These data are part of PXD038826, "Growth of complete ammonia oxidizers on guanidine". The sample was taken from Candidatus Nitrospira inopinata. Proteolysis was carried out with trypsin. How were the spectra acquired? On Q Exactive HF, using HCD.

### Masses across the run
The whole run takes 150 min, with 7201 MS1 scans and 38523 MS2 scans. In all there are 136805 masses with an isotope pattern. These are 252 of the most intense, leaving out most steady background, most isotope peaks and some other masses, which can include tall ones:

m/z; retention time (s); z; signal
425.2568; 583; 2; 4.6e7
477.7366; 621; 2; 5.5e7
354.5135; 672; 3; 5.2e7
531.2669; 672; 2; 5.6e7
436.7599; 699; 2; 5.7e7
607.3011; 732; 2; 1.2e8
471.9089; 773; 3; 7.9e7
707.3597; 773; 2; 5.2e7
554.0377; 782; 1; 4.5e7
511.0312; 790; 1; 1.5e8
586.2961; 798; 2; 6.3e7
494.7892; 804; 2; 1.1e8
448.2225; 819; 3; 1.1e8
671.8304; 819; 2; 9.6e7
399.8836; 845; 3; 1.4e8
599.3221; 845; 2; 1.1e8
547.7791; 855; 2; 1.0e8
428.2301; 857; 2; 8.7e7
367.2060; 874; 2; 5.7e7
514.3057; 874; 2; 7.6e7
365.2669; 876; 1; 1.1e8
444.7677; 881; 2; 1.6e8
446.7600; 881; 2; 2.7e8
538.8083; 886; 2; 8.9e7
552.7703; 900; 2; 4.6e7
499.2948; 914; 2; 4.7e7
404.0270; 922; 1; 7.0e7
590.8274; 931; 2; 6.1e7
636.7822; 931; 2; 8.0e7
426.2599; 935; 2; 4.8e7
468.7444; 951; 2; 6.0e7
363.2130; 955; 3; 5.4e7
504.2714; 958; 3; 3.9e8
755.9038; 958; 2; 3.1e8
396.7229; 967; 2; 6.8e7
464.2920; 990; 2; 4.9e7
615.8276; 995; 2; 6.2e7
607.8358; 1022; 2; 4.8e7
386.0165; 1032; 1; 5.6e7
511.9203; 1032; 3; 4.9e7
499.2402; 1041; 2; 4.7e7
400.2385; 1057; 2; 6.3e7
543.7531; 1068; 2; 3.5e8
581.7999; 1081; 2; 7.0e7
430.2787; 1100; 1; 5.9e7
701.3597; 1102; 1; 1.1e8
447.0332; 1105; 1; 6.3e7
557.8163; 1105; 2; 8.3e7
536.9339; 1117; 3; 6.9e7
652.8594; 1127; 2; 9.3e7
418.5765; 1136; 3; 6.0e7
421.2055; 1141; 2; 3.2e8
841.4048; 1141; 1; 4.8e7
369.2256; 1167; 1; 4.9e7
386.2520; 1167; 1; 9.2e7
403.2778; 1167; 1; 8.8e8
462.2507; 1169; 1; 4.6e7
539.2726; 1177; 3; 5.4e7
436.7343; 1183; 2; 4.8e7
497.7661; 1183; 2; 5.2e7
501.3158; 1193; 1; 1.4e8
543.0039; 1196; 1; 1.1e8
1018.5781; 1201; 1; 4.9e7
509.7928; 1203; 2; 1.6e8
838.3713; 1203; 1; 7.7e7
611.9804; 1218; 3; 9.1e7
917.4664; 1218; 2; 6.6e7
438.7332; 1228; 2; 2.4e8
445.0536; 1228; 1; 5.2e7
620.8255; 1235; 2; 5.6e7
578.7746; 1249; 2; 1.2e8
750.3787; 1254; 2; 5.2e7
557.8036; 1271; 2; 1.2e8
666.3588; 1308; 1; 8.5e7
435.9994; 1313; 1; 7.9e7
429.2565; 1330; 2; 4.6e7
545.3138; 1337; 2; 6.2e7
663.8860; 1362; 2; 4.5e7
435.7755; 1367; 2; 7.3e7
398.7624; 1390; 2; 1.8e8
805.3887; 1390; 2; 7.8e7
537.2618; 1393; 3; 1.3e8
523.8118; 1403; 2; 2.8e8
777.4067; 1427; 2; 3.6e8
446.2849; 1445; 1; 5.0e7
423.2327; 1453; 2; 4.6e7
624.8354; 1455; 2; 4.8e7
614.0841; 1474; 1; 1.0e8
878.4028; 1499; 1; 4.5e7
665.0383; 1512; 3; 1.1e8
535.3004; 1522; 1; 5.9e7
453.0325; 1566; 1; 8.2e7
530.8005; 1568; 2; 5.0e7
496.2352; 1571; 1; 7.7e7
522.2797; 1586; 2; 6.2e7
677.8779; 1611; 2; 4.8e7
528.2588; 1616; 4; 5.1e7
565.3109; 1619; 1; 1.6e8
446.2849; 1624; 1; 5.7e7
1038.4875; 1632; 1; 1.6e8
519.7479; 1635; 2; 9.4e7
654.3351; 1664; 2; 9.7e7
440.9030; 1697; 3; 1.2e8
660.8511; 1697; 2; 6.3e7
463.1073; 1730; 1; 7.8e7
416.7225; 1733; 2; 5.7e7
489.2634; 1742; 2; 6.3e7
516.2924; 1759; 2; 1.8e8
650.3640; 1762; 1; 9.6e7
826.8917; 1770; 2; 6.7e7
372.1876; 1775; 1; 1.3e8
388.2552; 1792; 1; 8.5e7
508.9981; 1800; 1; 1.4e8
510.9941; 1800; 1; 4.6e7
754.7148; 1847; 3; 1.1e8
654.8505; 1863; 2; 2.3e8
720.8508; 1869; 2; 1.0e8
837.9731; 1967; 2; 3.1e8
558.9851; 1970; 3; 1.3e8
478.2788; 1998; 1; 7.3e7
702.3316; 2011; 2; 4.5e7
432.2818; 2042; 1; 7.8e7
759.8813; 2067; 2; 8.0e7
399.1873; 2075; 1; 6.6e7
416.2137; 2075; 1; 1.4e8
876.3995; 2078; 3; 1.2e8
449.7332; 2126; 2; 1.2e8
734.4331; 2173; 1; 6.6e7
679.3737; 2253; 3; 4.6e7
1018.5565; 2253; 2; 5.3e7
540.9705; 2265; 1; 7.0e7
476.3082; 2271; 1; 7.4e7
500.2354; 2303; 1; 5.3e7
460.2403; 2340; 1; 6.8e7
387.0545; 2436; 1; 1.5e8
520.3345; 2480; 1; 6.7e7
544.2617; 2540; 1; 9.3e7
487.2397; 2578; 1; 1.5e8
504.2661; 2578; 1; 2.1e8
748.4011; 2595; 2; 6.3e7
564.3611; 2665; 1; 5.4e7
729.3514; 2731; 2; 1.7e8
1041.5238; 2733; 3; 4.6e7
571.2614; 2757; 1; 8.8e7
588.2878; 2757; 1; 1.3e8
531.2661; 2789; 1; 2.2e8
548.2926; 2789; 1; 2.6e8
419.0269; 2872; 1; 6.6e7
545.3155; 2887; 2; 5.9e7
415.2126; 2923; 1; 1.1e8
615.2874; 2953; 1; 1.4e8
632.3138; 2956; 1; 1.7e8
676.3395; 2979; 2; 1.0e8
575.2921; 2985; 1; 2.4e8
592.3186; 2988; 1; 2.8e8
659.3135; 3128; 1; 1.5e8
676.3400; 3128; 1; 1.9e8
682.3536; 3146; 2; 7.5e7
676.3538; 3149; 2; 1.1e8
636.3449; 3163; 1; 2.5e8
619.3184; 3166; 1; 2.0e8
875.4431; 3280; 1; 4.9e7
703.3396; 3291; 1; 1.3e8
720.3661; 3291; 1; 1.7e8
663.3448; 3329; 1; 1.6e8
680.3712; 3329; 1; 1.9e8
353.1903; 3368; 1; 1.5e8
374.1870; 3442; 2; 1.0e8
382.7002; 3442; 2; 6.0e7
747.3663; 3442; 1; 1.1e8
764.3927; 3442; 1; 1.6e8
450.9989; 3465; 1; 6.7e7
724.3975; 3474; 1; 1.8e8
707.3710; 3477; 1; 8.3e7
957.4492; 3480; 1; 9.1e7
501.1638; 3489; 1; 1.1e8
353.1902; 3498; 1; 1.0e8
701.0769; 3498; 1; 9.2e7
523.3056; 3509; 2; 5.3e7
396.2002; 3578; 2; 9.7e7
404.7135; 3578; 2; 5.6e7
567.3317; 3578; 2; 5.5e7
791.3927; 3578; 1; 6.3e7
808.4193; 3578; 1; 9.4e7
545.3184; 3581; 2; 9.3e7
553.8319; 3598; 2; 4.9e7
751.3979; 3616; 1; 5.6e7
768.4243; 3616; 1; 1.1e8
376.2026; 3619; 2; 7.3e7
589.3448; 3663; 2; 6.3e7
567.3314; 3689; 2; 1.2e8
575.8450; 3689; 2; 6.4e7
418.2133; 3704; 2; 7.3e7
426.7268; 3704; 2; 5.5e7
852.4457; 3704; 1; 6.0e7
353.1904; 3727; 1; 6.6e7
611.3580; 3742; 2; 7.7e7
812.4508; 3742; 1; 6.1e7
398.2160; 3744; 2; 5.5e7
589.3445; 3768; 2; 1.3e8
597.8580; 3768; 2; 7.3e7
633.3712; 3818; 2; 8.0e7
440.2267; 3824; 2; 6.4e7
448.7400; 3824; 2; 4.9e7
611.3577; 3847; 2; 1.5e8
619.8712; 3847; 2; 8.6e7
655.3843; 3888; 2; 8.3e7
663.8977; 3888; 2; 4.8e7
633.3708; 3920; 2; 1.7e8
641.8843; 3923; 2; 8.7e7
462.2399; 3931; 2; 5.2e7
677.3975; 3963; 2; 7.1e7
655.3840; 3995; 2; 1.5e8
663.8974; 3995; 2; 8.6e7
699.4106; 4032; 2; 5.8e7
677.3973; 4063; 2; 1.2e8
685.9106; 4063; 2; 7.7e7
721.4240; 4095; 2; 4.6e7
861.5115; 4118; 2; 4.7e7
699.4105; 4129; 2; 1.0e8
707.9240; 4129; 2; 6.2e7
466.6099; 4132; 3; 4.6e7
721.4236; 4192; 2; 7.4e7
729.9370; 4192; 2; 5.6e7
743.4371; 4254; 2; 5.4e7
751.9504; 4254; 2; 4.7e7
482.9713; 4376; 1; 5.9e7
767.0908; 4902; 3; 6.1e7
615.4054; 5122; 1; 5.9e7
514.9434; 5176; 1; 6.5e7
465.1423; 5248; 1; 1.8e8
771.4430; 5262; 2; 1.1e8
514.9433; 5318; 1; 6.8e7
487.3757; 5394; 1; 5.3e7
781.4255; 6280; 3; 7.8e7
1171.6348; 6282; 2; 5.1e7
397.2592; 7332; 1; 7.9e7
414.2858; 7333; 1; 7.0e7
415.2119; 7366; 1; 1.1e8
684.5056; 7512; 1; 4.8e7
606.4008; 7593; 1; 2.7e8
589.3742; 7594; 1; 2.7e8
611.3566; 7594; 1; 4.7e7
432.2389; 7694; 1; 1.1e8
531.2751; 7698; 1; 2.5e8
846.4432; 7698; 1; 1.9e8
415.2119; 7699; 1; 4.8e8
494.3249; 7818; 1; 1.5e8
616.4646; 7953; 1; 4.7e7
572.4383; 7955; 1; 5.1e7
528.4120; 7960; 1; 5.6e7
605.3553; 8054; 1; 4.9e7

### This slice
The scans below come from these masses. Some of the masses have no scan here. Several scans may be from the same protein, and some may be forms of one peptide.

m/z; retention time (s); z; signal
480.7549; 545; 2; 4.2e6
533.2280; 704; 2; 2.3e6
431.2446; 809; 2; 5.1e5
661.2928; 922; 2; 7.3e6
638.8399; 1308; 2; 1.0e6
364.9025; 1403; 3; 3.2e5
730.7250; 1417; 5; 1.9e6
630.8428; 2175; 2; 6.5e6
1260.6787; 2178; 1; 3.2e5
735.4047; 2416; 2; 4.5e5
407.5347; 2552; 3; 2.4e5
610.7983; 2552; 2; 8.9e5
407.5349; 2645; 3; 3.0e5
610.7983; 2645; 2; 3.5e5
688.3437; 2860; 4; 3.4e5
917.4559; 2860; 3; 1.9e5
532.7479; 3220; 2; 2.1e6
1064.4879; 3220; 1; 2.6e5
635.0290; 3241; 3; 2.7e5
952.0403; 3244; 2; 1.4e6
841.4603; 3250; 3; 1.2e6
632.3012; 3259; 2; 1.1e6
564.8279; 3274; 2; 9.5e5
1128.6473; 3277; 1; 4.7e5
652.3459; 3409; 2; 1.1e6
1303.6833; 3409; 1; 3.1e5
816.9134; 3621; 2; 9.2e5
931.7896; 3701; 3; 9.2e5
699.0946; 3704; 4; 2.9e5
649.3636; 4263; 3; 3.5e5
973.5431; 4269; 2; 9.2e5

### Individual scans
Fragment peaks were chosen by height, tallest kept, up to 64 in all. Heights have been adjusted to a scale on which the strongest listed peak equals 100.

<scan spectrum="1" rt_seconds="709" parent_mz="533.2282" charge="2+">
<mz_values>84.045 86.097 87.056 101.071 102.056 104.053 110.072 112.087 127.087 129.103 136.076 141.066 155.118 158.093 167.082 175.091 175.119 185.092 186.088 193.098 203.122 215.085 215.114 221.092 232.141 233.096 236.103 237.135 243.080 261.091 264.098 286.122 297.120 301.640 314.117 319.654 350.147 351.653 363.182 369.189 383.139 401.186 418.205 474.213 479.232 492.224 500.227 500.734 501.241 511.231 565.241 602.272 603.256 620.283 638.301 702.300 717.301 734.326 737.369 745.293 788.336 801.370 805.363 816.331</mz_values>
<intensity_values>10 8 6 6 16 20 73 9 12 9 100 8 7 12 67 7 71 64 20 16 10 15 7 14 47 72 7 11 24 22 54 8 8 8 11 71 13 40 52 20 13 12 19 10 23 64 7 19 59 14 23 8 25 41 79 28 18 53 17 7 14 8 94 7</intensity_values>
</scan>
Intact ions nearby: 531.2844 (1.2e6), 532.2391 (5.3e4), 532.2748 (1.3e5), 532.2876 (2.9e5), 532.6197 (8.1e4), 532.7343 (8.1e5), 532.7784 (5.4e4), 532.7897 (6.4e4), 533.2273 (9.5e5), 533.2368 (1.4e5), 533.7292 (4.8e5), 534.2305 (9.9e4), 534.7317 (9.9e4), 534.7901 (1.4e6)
Candidate: EMANQEMGR - firm
Source protein: Translation initiation factor IF-3 (infC, A0A0S4KP67, Candidatus Nitrospira)
Fragment ions:
  84.045 E-H2O immonium
  87.056 N immonium
  101.071 Q immonium
  102.056 a1
  104.053 M immonium
  112.087 R-NH3 immonium
  158.093 y1-NH3
  175.119 y1
  186.088 AN internal
  215.114 y2-NH3
  232.141 y2
  233.096 a2
  243.080 b2-H2O
  261.091 b2
  301.640 y5-H2O++
  314.117 b3-H2O
  363.182 y3
  474.213 y4-H2O
  492.224 y4
  602.272 y5-H2O
  603.256 y5-NH3
  620.283 y5
  717.301 y6-NH3
  734.326 y6
  788.336 y7-NH3
  805.363 y7

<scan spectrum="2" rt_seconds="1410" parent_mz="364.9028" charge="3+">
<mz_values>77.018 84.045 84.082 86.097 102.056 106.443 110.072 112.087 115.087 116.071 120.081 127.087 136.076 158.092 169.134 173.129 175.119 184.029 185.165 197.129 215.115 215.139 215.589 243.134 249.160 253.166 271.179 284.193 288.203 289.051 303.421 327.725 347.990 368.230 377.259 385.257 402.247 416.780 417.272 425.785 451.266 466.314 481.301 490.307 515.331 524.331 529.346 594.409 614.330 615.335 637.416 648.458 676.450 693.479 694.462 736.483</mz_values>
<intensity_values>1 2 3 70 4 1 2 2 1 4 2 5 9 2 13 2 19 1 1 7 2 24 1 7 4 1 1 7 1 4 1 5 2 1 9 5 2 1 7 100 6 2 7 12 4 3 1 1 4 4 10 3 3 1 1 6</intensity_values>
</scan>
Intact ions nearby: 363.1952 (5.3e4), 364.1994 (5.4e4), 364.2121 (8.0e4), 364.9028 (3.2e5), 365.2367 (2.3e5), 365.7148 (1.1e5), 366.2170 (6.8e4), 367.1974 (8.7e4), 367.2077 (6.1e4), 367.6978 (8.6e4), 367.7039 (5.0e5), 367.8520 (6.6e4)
Candidate: IEPVLRPLR - firm
Source protein: DNA repair ATPase (NITINOP_1836, A0A0S4KWL3, Candidatus Nitrospira)
Fragment ions:
  84.045 E-H2O immonium
  86.097 L/I immonium
  102.056 E immonium
  112.087 R-NH3 immonium
  158.092 y1-NH3
  169.134 PV-CO internal
  175.119 y1
  197.129 PV internal
  215.139 a2
  243.134 b2
  271.179 y4++
  284.193 y7+++
  288.203 y2
  327.725 y5++
  368.230 y3-NH3
  377.259 y6++
  385.257 y3
  417.272 y7-NH3++
  425.785 y7++
  466.314 PVLR internal
  481.301 y8-H2O++
  490.307 y8++
  524.331 y4-NH3
  637.416 y5-NH3
  676.450 PVLRPL internal
  736.483 y6-NH3

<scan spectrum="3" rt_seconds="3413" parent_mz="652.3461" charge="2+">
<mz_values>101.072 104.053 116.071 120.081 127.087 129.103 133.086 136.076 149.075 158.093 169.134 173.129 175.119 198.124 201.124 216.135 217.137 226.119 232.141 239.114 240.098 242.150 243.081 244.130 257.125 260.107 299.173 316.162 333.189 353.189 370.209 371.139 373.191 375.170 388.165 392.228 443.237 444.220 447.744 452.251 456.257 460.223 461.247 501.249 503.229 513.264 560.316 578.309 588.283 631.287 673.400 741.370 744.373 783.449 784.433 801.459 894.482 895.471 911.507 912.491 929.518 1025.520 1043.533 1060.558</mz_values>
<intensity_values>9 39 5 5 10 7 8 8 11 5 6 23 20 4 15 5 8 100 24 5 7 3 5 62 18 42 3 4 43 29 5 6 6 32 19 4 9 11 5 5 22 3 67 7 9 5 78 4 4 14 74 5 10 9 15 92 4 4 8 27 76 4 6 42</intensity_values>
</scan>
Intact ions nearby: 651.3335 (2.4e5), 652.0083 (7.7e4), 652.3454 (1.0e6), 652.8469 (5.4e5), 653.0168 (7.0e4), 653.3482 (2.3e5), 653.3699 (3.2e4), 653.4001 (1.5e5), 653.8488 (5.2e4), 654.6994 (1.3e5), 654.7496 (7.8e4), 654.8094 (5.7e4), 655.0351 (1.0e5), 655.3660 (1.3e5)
Candidate: (carb)-SIMQQLVQTGR - good
Source protein: Protease DegQ (degQ, A0A0S4KXK0, Candidatus Nitrospira)
Fragment ions:
  101.072 Q immonium
  104.053 M immonium
  158.093 y1-NH3
  175.119 y1
  216.135 a2
  226.119 b2-H2O
  232.141 y2
  242.150 QL internal
  244.130 b2
  257.125 QQ internal
  260.107 MQ internal
  316.162 y3-NH3
  333.189 y3
  370.209 QQL internal
  373.191 IMQ internal
  375.170 b3
  388.165 MQQ internal
  392.228 y7-H2O++
  443.237 y4-H2O
  444.220 y4-NH3
  456.257 y8-H2O++
  461.247 y4
  501.249 IMQQ internal
  503.229 b4
  560.316 y5
  631.287 b5
  673.400 y6
  744.373 b6
  783.449 y7-H2O
  784.433 y7-NH3
  801.459 y7
  911.507 y8-H2O
  912.491 y8-NH3
  929.518 y8
  1043.533 y9-NH3
  1060.558 y9

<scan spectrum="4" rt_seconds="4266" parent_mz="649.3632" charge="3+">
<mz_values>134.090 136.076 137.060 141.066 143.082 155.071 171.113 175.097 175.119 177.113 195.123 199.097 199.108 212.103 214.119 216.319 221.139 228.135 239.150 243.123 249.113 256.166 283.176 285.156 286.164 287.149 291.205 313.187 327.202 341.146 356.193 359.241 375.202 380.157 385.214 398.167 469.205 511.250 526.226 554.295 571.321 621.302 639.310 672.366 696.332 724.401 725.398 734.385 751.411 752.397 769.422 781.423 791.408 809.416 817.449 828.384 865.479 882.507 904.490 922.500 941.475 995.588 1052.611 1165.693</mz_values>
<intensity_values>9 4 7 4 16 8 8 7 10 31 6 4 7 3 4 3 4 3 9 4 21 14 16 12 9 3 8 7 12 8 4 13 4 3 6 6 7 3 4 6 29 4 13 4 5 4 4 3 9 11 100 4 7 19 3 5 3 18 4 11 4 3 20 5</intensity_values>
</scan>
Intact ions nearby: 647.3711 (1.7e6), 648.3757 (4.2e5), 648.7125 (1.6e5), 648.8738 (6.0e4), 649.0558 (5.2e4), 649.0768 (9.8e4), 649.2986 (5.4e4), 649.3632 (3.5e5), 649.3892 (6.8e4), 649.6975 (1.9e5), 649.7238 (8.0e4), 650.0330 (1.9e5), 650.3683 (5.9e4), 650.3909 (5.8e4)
Candidate: (carb)-VIGPGGEQLGILPTPDALR - good
Source protein: Translation initiation factor IF-3 (infC, A0A0S4KP67, Candidatus Nitrospira)
Fragment ions:
  143.082 b1
  171.113 IG internal
  175.119 y1
  199.108 PT internal
  212.103 GPG internal
  256.166 b2
  286.164 y5++
  313.187 b3
  341.146 PGGE internal
  359.241 y3
  385.214 y7++
  469.205 PGGEQ internal
  554.295 y5-NH3
  571.321 y5
  672.366 y6
  751.411 y7-H2O
  752.397 y7-NH3
  769.422 y7
  817.449 y16++
  865.479 y8-NH3
  882.507 y8
  995.588 y9
  1052.611 y10
  1165.693 y11

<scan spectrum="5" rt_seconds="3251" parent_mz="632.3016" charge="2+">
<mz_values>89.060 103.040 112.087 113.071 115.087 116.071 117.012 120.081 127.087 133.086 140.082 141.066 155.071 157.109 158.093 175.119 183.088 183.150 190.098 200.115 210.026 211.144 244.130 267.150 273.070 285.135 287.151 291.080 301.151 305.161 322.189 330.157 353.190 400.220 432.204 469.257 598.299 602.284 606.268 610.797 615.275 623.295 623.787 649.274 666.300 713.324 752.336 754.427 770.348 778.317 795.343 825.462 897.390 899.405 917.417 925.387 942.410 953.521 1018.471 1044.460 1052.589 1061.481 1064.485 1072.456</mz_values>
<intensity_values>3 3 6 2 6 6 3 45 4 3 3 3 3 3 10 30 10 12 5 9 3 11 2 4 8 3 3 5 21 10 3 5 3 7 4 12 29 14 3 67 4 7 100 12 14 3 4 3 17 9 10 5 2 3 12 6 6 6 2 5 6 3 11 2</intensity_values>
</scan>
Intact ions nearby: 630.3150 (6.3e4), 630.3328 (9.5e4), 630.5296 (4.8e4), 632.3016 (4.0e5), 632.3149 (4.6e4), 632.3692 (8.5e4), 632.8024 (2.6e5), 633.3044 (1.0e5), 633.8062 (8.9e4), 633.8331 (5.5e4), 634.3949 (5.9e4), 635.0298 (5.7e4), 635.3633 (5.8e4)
Candidate: (carb)-RFFGDEFFR - good
Source protein: Protease DegQ (degQ, A0A0S4KXK0, Candidatus Nitrospira)
Fragment ions:
  112.087 R-NH3 immonium
  120.081 F immonium
  157.109 y1-H2O
  158.093 y1-NH3
  175.119 y1
  200.115 b1
  305.161 y2-NH3
  322.189 y2
  330.157 b2-NH3
  469.257 y3
  598.299 y4
  623.295 prec-H2O++
  623.787 prec-NH3++
  649.274 b5-NH3
  666.300 b5
  713.324 y5
  752.336 y6-H2O
  770.348 y6
  778.317 b6-NH3
  795.343 b6
  899.405 y7-H2O
  917.417 y7
  925.387 b7-NH3
  942.410 b7
  1064.485 y8
  1072.456 b8-NH3

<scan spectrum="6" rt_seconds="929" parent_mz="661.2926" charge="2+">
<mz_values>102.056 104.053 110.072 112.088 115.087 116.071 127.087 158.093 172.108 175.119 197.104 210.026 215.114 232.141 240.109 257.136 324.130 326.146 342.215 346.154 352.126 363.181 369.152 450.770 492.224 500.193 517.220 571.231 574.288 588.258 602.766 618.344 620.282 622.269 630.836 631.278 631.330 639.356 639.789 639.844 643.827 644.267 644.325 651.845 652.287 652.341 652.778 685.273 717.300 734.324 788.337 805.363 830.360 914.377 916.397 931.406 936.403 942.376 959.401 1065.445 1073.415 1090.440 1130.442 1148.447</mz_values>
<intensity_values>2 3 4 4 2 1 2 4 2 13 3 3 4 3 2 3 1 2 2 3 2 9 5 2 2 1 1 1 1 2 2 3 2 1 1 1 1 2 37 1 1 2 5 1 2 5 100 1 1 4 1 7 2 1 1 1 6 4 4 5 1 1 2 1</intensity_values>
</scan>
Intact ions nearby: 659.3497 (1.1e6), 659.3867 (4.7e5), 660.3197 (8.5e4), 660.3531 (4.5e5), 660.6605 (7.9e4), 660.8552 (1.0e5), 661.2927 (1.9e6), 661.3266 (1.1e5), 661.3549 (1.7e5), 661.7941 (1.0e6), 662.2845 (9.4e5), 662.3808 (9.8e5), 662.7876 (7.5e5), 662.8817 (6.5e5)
Compared with scan 1, the neutral mass is about 256.13 Da heavier. The peaks in common include that scan's y1, y2, y3, y4, y5, y6 and y7. Shifted by that mass: that scan's b2 to 517.220 (b4 here).
Candidate: (carb)-GREMANQEMGR - good
Source protein: Translation initiation factor IF-3 (infC, A0A0S4KP67, Candidatus Nitrospira)
Fragment ions:
  102.056 E immonium
  104.053 M immonium
  112.088 R-NH3 immonium
  158.093 y1-NH3
  175.119 y1
  215.114 y2-NH3
  232.141 y2
  240.109 b2-NH3
  257.136 b2
  346.154 y3-NH3
  363.181 y3
  369.152 b3-NH3
  492.224 y4
  500.193 b4-NH3
  517.220 b4
  571.231 b5-NH3
  588.258 b5
  602.766 y10-NH3++
  620.282 y5
  652.287 prec-H2O++
  652.778 prec-NH3++
  685.273 b6-NH3
  717.300 y6-NH3
  734.324 y6
  788.337 y7-NH3
  805.363 y7
  830.360 b7
  931.406 a8
  936.403 y8
  942.376 b8-NH3
  959.401 b8
  1065.445 y9
  1073.415 b9-NH3
  1090.440 b9
  1130.442 b10-NH3

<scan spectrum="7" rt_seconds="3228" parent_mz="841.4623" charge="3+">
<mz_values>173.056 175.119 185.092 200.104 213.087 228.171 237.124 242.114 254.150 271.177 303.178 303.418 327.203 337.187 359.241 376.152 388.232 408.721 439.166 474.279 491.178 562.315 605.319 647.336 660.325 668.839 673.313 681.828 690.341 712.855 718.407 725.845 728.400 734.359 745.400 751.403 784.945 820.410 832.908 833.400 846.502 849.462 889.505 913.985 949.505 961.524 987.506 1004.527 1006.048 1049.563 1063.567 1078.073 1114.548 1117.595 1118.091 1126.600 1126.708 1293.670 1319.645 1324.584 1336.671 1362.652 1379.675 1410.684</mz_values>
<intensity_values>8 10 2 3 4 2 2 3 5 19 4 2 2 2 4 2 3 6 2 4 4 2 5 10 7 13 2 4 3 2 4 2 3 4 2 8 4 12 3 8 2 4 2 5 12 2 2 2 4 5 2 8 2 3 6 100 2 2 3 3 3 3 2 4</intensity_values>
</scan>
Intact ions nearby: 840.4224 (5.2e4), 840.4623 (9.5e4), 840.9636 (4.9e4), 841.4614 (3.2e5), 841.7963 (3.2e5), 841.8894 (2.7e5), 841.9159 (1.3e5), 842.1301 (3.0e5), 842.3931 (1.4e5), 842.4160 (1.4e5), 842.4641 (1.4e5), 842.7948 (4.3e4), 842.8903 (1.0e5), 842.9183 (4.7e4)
Candidate: VK(carb)PGSIAEELGVREGDVILEVNR - good
Source protein: Protease DegQ (degQ, A0A0S4KXK0, Candidatus Nitrospira)
Fragment ions:
  173.056 GD internal
  175.119 y1
  242.114 PGS internal
  254.150 b2-NH3
  271.177 b2
  388.232 y3
  728.400 y13++
  751.403 y21+++
  784.945 y14++
  849.462 y15++
  913.985 y16++
  949.505 y17++
  1006.048 y18++
  1049.563 y19++
  1078.073 y20++
  1118.091 y21-NH3++
  1126.600 y21++

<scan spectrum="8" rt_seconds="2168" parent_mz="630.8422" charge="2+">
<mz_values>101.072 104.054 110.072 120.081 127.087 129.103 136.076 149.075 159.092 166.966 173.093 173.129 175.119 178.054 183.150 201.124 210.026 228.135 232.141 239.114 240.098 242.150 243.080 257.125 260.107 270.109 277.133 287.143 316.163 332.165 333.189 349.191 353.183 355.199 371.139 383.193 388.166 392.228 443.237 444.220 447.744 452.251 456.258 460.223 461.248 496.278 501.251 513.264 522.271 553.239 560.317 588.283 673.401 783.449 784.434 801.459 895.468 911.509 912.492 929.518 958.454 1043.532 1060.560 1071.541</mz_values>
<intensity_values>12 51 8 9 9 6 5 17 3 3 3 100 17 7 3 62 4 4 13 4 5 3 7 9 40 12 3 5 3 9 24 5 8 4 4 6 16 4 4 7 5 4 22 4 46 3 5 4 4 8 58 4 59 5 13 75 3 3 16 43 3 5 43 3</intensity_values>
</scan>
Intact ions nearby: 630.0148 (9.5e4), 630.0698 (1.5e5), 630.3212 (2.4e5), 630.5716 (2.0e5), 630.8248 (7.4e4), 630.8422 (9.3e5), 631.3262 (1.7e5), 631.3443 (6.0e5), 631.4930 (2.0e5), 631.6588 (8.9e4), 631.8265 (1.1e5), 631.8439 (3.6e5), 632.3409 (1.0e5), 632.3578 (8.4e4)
Against scan 3, this peptide measures about 43.01 Da lighter. Shared peaks include scan 3's y2, y3, y4, y5, y6, y7, y8 and y9. Shifted by that mass: scan 3's b2 to 201.124, b3 to 332.165, b4 to 460.223, b5 to 588.283.
Candidate: SIMQQLVQTGR - firm
Source protein: Protease DegQ (degQ, A0A0S4KXK0, Candidatus Nitrospira)
Fragment ions:
  101.072 Q immonium
  104.054 M immonium
  173.129 a2
  175.119 y1
  201.124 b2
  228.135 VQ internal
  232.141 y2
  242.150 QL internal
  257.125 QQ internal
  260.107 MQ internal
  316.163 y3-NH3
  332.165 b3
  333.189 y3
  388.166 MQQ internal
  392.228 y7-H2O++
  443.237 y4-H2O
  444.220 y4-NH3
  456.258 y8-H2O++
  460.223 b4
  461.248 y4
  501.251 IMQQ internal
  522.271 y9-NH3++
  560.317 y5
  588.283 b5
  673.401 y6
  783.449 y7-H2O
  784.434 y7-NH3
  801.459 y7
  911.509 y8-H2O
  912.492 y8-NH3
  929.518 y8
  1043.532 y9-NH3
  1060.560 y9

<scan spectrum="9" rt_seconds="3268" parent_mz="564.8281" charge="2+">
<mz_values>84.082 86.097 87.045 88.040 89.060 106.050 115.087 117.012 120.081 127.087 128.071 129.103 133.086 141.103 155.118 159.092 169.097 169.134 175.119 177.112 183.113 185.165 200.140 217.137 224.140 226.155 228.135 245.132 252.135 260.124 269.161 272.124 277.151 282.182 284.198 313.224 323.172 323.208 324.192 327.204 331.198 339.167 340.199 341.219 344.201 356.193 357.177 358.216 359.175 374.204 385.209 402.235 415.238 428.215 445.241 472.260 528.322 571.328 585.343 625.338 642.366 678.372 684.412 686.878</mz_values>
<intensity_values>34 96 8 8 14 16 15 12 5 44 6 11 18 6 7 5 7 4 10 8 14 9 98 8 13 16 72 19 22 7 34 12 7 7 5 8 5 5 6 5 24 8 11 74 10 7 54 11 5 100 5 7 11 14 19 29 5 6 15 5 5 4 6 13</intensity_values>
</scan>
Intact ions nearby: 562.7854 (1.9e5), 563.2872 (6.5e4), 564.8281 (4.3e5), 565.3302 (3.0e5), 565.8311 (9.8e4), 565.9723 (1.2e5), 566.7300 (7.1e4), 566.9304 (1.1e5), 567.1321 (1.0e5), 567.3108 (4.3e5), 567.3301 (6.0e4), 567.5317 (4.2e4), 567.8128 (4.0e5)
Candidate: NLIMIVAPK(carb)S - good
Source protein: Translation initiation factor IF-3 (infC, A0A0S4KP67, Candidatus Nitrospira)
Fragment ions:
  86.097 L/I immonium
  88.040 y1-H2O
  106.050 y1
  141.103 AP-CO internal
  169.097 AP internal
  200.140 a2
  217.137 IM-CO internal
  228.135 b2
  245.132 IM internal
  260.124 y2-NH3
  269.161 PK(carb) internal
  277.151 y2
  284.198 IVA internal
  313.224 a3
  323.208 b3-H2O
  324.192 b3-NH3
  340.199 APK(carb) internal
  341.219 b3
  344.201 MIV internal
  356.193 y3-H2O
  357.177 y3-NH3
  358.216 LIM internal
  374.204 y3
  415.238 MIVA internal
  428.215 y4-NH3
  445.241 y4
  472.260 b4
  585.343 b5
  684.412 b6

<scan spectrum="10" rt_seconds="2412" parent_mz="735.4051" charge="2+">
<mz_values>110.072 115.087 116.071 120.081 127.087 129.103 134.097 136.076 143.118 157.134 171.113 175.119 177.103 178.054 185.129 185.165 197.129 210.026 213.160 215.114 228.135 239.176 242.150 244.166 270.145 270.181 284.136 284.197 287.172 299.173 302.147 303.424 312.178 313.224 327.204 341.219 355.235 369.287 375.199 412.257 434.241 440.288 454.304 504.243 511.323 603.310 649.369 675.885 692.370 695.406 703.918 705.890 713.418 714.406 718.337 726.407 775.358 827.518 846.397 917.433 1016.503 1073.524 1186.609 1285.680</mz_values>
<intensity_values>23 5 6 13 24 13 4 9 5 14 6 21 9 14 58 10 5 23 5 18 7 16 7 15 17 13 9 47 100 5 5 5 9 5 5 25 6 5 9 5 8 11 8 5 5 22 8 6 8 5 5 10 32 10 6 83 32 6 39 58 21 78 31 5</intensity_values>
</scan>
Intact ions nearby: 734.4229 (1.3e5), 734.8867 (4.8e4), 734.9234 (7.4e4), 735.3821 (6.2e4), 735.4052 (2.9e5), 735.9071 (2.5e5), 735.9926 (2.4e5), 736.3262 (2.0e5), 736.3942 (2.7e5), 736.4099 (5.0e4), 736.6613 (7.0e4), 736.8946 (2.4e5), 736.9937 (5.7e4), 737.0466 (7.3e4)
Candidate: IAVIGVAAGDVEREA - firm
Source protein: LpxI family protein (NITINOP_3132, A0A0S4KY33, Candidatus Nitrospira)
Fragment ions:
  143.118 AV-CO internal
  157.134 a2
  171.113 AV internal
  185.129 b2
  185.165 VI-CO internal
  213.160 VI internal
  228.135 GVA internal
  242.150 VAA internal
  270.181 VIG internal
  284.197 b3
  299.173 GVAA internal
  341.219 AVIG internal
  375.199 y3
  454.304 b5
  504.243 y4
  603.310 y5
  718.337 y6
  775.358 y7
  846.397 y8
  917.433 y9
  1016.503 y10
  1073.524 y11
  1186.609 y12
  1285.680 y13

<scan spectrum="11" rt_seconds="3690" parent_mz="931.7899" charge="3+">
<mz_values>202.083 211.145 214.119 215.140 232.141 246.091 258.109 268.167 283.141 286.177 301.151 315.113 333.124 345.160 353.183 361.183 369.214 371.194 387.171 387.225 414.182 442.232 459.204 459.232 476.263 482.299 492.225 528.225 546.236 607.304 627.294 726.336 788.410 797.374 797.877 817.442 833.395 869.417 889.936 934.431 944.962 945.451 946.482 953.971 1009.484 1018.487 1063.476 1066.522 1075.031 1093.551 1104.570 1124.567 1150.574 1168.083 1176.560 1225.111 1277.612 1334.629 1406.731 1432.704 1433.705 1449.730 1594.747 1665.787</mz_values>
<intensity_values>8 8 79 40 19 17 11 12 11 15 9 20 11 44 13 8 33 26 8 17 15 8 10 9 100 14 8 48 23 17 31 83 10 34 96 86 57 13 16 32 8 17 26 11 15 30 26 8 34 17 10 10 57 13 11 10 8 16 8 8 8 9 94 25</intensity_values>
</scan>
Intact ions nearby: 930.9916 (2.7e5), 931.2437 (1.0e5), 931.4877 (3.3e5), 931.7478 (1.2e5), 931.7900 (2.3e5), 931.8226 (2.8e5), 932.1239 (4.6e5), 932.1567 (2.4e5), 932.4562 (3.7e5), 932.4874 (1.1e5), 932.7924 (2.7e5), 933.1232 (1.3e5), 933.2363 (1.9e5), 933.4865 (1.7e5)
Candidate: (carb)-AVMNSVIEQLAPYGTIEHAPHMEGR - good
Source protein: Translation initiation factor IF-3 (infC, A0A0S4KP67, Candidatus Nitrospira)
Fragment ions:
  202.083 NS internal
  214.119 b2
  215.140 TI internal
  232.141 y2
  246.091 MN internal
  258.109 EQ internal
  283.141 NSV-H2O internal
  301.151 NSV internal
  315.113 MNS-H2O internal
  333.124 MNS internal
  345.160 b3
  353.183 IEQ-H2O internal
  361.183 y3
  371.194 IEQ internal
  442.232 EQLA internal
  459.204 b4
  492.225 y4
  528.225 b5-H2O
  546.236 b5
  627.294 b6-H2O
  726.336 y6
  797.374 y7
  797.877 y14++
  833.395 y15++
  869.417 b8-H2O
  889.936 y16++
  934.431 y8
  944.962 y17-H2O++
  945.451 y17-NH3++
  953.971 y17++
  1009.484 y18-H2O++
  1018.487 y18++
  1063.476 y9
  1066.522 y19-NH3++
  1075.031 y19++
  1124.567 y20++
  1168.083 y21++
  1176.560 y10
  1225.111 y22++
  1277.612 y11
  1334.629 y12
  1594.747 y14
  1665.787 y15

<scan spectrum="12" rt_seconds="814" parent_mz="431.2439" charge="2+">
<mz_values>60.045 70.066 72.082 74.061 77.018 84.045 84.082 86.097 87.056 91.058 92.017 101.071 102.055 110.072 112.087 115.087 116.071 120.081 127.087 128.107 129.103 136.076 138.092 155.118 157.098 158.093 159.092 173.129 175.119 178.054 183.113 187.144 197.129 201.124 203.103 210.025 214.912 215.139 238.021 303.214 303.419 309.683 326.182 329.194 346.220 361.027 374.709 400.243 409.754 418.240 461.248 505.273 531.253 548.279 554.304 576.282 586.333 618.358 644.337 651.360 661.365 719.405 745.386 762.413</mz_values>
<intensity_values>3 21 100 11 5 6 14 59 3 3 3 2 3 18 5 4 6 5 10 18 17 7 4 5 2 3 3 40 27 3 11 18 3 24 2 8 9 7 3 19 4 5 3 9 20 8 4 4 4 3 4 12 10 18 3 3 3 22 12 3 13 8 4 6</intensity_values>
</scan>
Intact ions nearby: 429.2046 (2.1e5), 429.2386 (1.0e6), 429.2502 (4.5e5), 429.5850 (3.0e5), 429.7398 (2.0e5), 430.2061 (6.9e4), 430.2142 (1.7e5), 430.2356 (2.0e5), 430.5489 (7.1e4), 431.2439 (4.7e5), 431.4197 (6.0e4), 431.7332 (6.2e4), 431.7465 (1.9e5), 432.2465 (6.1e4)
Candidate: VTLSDK(carb)R - good
Source protein: Protease DegQ (degQ, A0A0S4KXK0, Candidatus Nitrospira)
Fragment ions:
  60.045 S immonium
  72.082 V immonium
  74.061 T immonium
  86.097 L/I immonium
  112.087 R-NH3 immonium
  158.093 y1-NH3
  173.129 a2
  175.119 y1
  183.113 b2-H2O
  187.144 TL-CO internal
  197.129 TL-H2O internal
  201.124 b2
  215.139 TL internal
  329.194 y2-NH3
  346.220 y2
  461.248 y3
  531.253 y4-NH3
  548.279 y4
  644.337 y5-NH3
  661.365 y5
  745.386 y6-NH3
  762.413 y6

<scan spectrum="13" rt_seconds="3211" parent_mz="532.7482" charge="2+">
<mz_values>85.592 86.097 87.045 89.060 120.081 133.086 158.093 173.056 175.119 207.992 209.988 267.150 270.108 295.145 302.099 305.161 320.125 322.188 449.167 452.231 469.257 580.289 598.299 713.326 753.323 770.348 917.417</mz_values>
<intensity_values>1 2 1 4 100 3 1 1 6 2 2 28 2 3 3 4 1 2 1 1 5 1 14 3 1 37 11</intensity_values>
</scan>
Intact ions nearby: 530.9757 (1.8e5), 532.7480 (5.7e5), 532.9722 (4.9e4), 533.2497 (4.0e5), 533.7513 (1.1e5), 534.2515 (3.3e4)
Against scan 5, this peptide measures about 199.11 Da lighter. Shared peaks include scan 5's y1, y2, y3, y4, y5, y6 and y7.
Candidate: FFGDEFFR - firm
Source protein: Protease DegQ (degQ, A0A0S4KXK0, Candidatus Nitrospira)
Fragment ions:
  120.081 F immonium
  158.093 y1-NH3
  173.056 GD internal
  175.119 y1
  267.150 a2
  295.145 b2
  302.099 GDE internal
  305.161 y2-NH3
  320.125 FGD internal
  322.188 y2
  449.167 FGDE internal
  452.231 y3-NH3
  469.257 y3
  580.289 y4-H2O
  598.299 y4
  713.326 y5
  753.323 y6-NH3
  770.348 y6
  917.417 y7

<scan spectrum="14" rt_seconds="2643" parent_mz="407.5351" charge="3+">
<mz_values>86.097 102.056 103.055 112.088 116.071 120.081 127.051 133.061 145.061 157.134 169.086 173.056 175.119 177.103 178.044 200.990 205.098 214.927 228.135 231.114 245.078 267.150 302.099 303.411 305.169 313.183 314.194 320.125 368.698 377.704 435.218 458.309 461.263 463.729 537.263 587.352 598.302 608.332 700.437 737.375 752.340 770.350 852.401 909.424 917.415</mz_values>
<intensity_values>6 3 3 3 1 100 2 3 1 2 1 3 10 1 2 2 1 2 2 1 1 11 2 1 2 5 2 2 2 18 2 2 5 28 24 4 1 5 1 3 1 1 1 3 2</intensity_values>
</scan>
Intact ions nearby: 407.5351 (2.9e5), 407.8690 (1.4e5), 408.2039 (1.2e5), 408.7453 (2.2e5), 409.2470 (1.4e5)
Candidate: FFGDEFFRR - firm
Source protein: Protease DegQ (degQ, A0A0S4KXK0, Candidatus Nitrospira)
Fragment ions:
  102.056 E immonium
  112.088 R-NH3 immonium
  120.081 F immonium
  145.061 GD-CO internal
  173.056 GD internal
  175.119 y1
  177.103 FG-CO internal
  205.098 FG internal
  245.078 DE internal
  267.150 a2
  302.099 GDE internal
  313.183 y4++
  314.194 y2-NH3
  320.125 FGD internal
  368.698 y5-H2O++
  377.704 y5++
  435.218 y6++
  461.263 y3-NH3
  463.729 y7++
  537.263 y8++
  608.332 y4-NH3
  737.375 y5-NH3
  852.401 y6-NH3
  909.424 y7-NH3

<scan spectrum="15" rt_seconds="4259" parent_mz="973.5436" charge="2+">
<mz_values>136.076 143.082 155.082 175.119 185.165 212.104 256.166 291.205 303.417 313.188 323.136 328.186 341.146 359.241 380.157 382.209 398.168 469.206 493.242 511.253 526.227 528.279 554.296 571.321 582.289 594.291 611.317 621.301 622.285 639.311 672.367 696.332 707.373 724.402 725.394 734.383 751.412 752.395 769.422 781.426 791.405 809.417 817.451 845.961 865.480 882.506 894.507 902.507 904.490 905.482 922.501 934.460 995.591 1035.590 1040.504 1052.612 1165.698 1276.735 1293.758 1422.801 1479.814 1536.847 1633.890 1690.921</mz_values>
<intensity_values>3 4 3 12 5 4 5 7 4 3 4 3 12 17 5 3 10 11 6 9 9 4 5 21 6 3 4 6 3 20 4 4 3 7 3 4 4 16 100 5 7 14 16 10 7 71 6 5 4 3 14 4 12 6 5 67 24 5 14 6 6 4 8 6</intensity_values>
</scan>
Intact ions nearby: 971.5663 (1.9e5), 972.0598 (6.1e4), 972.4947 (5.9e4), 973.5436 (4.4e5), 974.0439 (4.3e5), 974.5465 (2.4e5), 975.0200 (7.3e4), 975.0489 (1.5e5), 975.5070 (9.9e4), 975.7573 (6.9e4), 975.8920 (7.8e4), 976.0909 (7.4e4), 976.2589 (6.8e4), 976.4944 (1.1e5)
The same neutral mass as scan 4, in a different charge state and at about the same time. Shared peaks include that scan's y5, y6, y7, y8, y9, y10, y11 and y16++.
Candidate: (carb)-VIGPGGEQLGILPTPDALR - fair
Source protein: Translation initiation factor IF-3 (infC, A0A0S4KP67, Candidatus Nitrospira), if the peptide is right
Fragment ions:
  143.082 b1
  155.082 GP internal
  175.119 y1
  212.104 GPG internal
  256.166 b2
  313.188 b3
  341.146 PGGE internal
  359.241 y3
  469.206 PGGEQ internal
  554.296 y5-NH3
  571.321 y5
  582.289 PGGEQL internal
  672.367 y6
  751.412 y7-H2O
  752.395 y7-NH3
  769.422 y7
  817.451 y16++
  845.961 y17++
  865.480 y8-NH3
  882.506 y8
  902.507 y18++
  934.460 b10-NH3
  995.591 y9
  1035.590 y10-NH3
  1052.612 y10
  1165.698 y11
  1276.735 y12-NH3
  1293.758 y12
  1422.801 y13
  1479.814 y14
  1536.847 y15
  1633.890 y16
  1690.921 y17

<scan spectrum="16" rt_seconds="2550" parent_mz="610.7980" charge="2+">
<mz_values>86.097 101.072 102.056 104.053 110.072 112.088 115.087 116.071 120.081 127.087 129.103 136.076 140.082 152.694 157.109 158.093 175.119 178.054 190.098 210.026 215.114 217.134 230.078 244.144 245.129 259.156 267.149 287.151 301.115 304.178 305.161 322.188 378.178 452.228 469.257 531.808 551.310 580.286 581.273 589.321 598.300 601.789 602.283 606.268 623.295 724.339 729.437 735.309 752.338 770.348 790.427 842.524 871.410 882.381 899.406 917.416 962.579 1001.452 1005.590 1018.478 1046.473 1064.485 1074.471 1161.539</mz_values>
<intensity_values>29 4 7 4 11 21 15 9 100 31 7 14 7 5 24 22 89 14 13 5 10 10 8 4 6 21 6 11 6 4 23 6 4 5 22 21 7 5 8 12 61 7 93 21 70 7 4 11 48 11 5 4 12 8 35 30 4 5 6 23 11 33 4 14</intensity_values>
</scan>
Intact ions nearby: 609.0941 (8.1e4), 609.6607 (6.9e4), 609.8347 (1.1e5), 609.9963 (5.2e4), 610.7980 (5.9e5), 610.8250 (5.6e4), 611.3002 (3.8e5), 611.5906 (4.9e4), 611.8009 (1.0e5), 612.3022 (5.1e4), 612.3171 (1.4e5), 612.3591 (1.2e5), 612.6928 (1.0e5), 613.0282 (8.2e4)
Compared with scan 5, this peptide measures about 43.01 Da lighter. Shared peaks include scan 5's y1, y2, y3, y4, y6, y7 and y8. Shifted by that mass: scan 5's b5 to 623.295, b6 to 752.338, b7 to 899.406.
Candidate: RFFGDEFFR - firm
Source protein: Protease DegQ (degQ, A0A0S4KXK0, Candidatus Nitrospira)
Fragment ions:
  102.056 E immonium
  112.088 R-NH3 immonium
  120.081 F immonium
  157.109 y1-H2O
  158.093 y1-NH3
  175.119 y1
  287.151 b2-NH3
  304.178 b2
  305.161 y2-NH3
  322.188 y2
  452.228 y3-NH3
  469.257 y3
  580.286 y4-H2O
  581.273 y4-NH3
  598.300 y4
  601.789 prec-H2O++
  602.283 prec-NH3++
  606.268 b5-NH3
  623.295 b5
  724.339 a6
  735.309 b6-NH3
  752.338 b6
  770.348 y6
  871.410 a7
  882.381 b7-NH3
  899.406 b7
  917.416 y7
  1018.478 a8
  1046.473 b8
  1064.485 y8

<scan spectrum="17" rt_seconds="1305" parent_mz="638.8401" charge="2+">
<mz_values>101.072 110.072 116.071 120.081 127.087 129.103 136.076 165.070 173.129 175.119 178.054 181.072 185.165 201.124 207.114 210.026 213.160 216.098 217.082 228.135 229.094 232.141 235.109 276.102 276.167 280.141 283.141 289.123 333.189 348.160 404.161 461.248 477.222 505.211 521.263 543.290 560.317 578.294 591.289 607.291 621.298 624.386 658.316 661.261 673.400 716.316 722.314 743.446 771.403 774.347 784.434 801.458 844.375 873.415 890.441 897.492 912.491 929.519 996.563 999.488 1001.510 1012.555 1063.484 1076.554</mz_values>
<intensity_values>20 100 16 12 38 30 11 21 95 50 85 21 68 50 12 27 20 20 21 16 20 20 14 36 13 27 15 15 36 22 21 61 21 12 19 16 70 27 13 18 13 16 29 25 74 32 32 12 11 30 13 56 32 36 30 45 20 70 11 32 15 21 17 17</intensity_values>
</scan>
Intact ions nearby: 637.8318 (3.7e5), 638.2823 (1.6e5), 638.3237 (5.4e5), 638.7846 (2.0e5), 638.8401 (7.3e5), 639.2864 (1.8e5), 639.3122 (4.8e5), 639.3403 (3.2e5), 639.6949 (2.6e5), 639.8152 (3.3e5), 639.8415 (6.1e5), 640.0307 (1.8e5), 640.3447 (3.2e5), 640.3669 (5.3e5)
Relative to scan 8, the neutral mass is about 16.00 Da heavier. The peaks in common include that scan's y1, y2, y3, y4, y5, y6, y7 and y8. Moved by the same mass: scan 8's b3 to 348.160, y9 to 1076.554.
Candidate: SIM(ox)QQLVQTGR - firm
Source protein: Protease DegQ (degQ, A0A0S4KXK0, Candidatus Nitrospira)
Fragment ions:
  101.072 Q immonium
  173.129 a2
  175.119 y1
  201.124 b2
  232.141 y2
  333.189 y3
  348.160 b3
  404.161 M(ox)QQ internal
  461.248 y4
  543.290 y5-NH3
  560.317 y5
  673.400 y6
  784.434 y7-NH3
  801.458 y7
  912.491 y8-NH3
  929.519 y8
  1012.555 y9-CH4SO
  1076.554 y9

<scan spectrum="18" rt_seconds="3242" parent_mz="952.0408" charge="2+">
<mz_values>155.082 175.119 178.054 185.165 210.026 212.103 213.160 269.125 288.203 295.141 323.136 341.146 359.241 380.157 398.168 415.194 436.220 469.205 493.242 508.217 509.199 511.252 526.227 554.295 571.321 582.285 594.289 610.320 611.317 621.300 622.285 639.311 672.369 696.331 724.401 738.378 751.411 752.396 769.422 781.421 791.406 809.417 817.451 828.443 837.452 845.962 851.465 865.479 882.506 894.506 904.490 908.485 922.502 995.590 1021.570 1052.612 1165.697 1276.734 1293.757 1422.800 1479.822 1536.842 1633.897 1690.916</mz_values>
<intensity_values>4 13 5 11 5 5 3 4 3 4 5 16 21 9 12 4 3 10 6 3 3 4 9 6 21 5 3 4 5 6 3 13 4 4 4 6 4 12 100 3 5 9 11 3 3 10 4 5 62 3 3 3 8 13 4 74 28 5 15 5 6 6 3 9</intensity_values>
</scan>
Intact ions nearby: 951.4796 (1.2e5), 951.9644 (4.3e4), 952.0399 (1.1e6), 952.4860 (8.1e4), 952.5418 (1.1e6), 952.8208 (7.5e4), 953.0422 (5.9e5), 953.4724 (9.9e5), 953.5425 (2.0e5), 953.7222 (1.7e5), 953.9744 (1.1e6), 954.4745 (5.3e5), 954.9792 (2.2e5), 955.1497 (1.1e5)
Relative to scan 4, this peptide measures about 43.00 Da lighter. Recurring here: scan 4's y5, y6, y7, y8, y9, y10, y11 and y16++. Moved by the same mass: scan 4's b2 to 213.160.
Candidate: VIGPGGEQLGILPTPDALR - firm
Source protein: Translation initiation factor IF-3 (infC, A0A0S4KP67, Candidatus Nitrospira)
Fragment ions:
  155.082 GP internal
  175.119 y1
  185.165 a2
  212.103 GPG internal
  213.160 b2
  269.125 GPGG internal
  288.203 y2
  341.146 PGGE internal
  359.241 y3
  469.205 PGGEQ internal
  554.295 y5-NH3
  571.321 y5
  610.320 b7
  672.369 y6
  738.378 b8
  751.411 y7-H2O
  752.396 y7-NH3
  769.422 y7
  817.451 y16++
  837.452 y17-NH3++
  845.962 y17++
  851.465 b9
  865.479 y8-NH3
  882.506 y8
  908.485 b10
  995.590 y9
  1021.570 b11
  1052.612 y10
  1165.697 y11
  1276.734 y12-NH3
  1293.757 y12
  1422.800 y13
  1479.822 y14
  1536.842 y15
  1633.897 y16
  1690.916 y17

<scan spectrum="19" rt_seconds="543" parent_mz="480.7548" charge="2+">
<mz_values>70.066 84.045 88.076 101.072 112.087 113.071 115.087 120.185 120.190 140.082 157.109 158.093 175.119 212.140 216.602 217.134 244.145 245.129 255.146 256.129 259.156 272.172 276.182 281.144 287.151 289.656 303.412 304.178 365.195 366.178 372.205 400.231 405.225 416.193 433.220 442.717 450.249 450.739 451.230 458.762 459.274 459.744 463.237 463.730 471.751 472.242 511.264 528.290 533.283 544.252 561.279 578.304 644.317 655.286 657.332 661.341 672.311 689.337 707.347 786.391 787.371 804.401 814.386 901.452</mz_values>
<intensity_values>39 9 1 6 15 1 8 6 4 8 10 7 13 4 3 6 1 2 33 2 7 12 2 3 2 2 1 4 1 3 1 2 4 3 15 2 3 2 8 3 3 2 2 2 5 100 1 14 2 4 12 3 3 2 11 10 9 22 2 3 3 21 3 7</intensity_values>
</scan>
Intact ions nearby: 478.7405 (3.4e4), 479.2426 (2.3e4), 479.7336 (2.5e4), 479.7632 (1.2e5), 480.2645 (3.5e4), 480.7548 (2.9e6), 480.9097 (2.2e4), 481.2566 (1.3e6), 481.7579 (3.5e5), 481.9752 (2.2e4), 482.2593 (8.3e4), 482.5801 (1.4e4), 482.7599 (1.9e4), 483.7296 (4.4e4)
Candidate: RFEQQPR - firm
Source protein: Protease DegQ (degQ, A0A0S4KXK0, Candidatus Nitrospira)
Fragment ions:
  70.066 P immonium
  84.045 E-H2O immonium
  101.072 Q immonium
  112.087 R-NH3 immonium
  157.109 y1-H2O
  158.093 y1-NH3
  175.119 y1
  255.146 y2-NH3
  272.172 y2
  276.182 a2
  281.144 b4++
  287.151 b2-NH3
  304.178 b2
  400.231 y3
  405.225 a3
  416.193 b3-NH3
  433.220 b3
  471.751 prec-H2O++
  472.242 prec-NH3++
  511.264 y4-NH3
  528.290 y4
  533.283 a4
  544.252 b4-NH3
  561.279 b4
  657.332 y5
  661.341 a5
  672.311 b5-NH3
  689.337 b5
  786.391 b6
  787.371 y6-NH3
  804.401 y6

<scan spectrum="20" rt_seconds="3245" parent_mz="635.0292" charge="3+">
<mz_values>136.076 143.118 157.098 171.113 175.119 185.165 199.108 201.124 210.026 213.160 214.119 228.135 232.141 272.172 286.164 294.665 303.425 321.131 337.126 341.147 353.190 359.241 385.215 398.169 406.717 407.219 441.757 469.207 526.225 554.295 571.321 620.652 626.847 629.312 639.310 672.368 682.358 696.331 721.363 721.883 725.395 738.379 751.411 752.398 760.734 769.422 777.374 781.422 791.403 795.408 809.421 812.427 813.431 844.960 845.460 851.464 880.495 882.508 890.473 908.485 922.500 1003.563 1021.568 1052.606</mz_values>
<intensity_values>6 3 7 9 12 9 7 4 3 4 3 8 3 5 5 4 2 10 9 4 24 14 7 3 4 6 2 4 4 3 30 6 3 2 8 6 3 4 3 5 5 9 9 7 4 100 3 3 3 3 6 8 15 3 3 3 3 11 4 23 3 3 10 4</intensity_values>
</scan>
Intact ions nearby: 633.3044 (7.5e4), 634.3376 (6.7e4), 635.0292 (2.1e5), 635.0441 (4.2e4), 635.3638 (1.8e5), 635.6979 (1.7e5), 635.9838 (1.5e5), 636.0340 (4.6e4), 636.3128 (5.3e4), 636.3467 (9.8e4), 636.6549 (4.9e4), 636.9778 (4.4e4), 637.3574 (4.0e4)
Same neutral mass as scan 18, in a different charge state and at about the same time. Recurring here: scan 18's b11, y1, y3, y5, y6, y7, y8 and y10.
Candidate: VIGPGGEQLGILPTPDALR - firm
Source protein: Translation initiation factor IF-3 (infC, A0A0S4KP67, Candidatus Nitrospira)
Fragment ions:
  143.118 IG-CO internal
  171.113 IG internal
  175.119 y1
  185.165 a2
  199.108 PT internal
  213.160 b2
  286.164 y5++
  341.147 PGGE internal
  359.241 y3
  385.215 y7++
  441.757 y8++
  469.207 PGGEQ internal
  554.295 y5-NH3
  571.321 y5
  672.368 y6
  738.379 b8
  751.411 y7-H2O
  752.398 y7-NH3
  769.422 y7
  851.464 b9
  880.495 a10
  882.508 y8
  890.473 b10-H2O
  908.485 b10
  1003.563 b11-H2O
  1021.568 b11
  1052.606 y10

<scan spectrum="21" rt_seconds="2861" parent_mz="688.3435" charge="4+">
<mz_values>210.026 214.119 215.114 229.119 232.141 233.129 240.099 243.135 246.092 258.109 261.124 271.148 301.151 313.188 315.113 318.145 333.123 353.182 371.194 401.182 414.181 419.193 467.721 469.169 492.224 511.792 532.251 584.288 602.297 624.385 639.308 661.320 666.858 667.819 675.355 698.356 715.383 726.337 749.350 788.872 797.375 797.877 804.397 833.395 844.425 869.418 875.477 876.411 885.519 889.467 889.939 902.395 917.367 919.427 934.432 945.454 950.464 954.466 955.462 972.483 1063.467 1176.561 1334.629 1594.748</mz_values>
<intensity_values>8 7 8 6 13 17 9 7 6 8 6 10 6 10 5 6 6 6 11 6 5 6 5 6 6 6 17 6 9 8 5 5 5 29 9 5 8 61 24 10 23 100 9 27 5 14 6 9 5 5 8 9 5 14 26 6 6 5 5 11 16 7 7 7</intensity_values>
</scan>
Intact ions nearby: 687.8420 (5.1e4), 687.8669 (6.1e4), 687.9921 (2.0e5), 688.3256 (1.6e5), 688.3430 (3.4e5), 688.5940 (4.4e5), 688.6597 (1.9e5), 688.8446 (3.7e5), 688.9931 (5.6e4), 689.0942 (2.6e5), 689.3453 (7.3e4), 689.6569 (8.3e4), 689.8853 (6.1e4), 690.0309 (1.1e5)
Relative to scan 11, this peptide measures about 43.00 Da lighter. Recurring here: scan 11's y8, y9, y10, y12, y14, y14++, y15++ and y16++.
Candidate: AVMNSVIEQLAPYGTIEHAPHMEGR - firm
Source protein: Translation initiation factor IF-3 (infC, A0A0S4KP67, Candidatus Nitrospira)
Fragment ions:
  215.114 y2-NH3
  232.141 y2
  233.129 PY-CO internal
  240.099 EQ-H2O internal
  243.135 IE internal
  246.092 MN internal
  258.109 EQ internal
  261.124 PY internal
  301.151 NSV internal
  313.188 QLA internal
  315.113 MNS-H2O internal
  318.145 PYG internal
  333.123 MNS internal
  353.182 IEQ-H2O internal
  371.194 IEQ internal
  419.193 PYGT internal
  467.721 y8++
  492.224 y4
  584.288 b6-H2O
  602.297 b6
  639.308 y11++
  661.320 PYGTIE internal
  667.819 y12++
  698.356 b7-NH3
  715.383 b7
  726.337 y6
  749.350 y13++
  788.872 y14-H2O++
  797.375 y7
  797.877 y14++
  833.395 y15++
  844.425 b8
  889.939 y16++
  934.432 y8
  945.454 y17-NH3++
  954.466 b9-H2O
  955.462 b9-NH3
  972.483 b9
  1063.467 y9
  1176.561 y10
  1334.629 y12
  1594.748 y14

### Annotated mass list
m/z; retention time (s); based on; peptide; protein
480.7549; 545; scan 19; RFEQQPR; degQ
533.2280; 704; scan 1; EMANQEMGR; infC
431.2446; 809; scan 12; VTLSDK(carb)R; degQ
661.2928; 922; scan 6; (carb)-GREMANQEMGR; infC
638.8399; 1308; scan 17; SIM(ox)QQLVQTGR; degQ
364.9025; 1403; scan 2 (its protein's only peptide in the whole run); IEPVLRPLR; DNA repair ATPase (A0A0S4KWL3) (rests on one peptide)
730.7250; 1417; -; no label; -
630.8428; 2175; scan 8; SIMQQLVQTGR; degQ
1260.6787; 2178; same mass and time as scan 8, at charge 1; SIMQQLVQTGR; degQ
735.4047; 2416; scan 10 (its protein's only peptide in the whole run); IAVIGVAAGDVEREA; LpxI family protein (A0A0S4KY33) (rests on one peptide)
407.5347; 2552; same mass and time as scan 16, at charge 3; RFFGDEFFR; degQ
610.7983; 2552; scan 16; RFFGDEFFR; degQ
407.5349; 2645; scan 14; FFGDEFFRR; degQ
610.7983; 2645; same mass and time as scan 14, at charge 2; FFGDEFFRR; degQ
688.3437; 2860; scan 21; AVMNSVIEQLAPYGTIEHAPHMEGR; infC
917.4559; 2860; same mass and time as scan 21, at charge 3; AVMNSVIEQLAPYGTIEHAPHMEGR; infC
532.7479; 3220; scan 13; FFGDEFFR; degQ
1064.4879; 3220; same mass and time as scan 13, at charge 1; FFGDEFFR; degQ
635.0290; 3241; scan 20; VIGPGGEQLGILPTPDALR; infC
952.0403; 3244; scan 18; VIGPGGEQLGILPTPDALR; infC
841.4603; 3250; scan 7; VK(carb)PGSIAEELGVREGDVILEVNR; degQ
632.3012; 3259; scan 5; (carb)-RFFGDEFFR; degQ
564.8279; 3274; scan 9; NLIMIVAPK(carb)S; infC
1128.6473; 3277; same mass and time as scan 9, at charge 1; NLIMIVAPK(carb)S; infC
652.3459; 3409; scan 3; (carb)-SIMQQLVQTGR; degQ
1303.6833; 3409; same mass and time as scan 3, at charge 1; (carb)-SIMQQLVQTGR; degQ
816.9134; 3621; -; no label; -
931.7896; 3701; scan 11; (carb)-AVMNSVIEQLAPYGTIEHAPHMEGR; infC
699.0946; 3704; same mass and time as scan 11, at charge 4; (carb)-AVMNSVIEQLAPYGTIEHAPHMEGR; infC
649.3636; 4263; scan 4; (carb)-VIGPGGEQLGILPTPDALR; infC
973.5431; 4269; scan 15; (carb)-VIGPGGEQLGILPTPDALR (uncertain); infC, if the peptide is right

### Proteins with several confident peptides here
- Scans 1, 4, 6, 9, 11, 18, 20 and 21: 5 peptides of Translation initiation factor IF-3 (infC, A0A0S4KP67, Candidatus Nitrospira). These scans cover residues 12-30 and 118-163 of its 163 residues. Scan 15 may belong here too.
- Scans 3, 5, 7, 8, 12, 13, 14, 16, 17 and 19: 7 peptides of Protease DegQ (degQ, A0A0S4KXK0, Candidatus Nitrospira). These scans cover residues 112-127, 161-167, 293-303 and 453-475 of its 514 residues.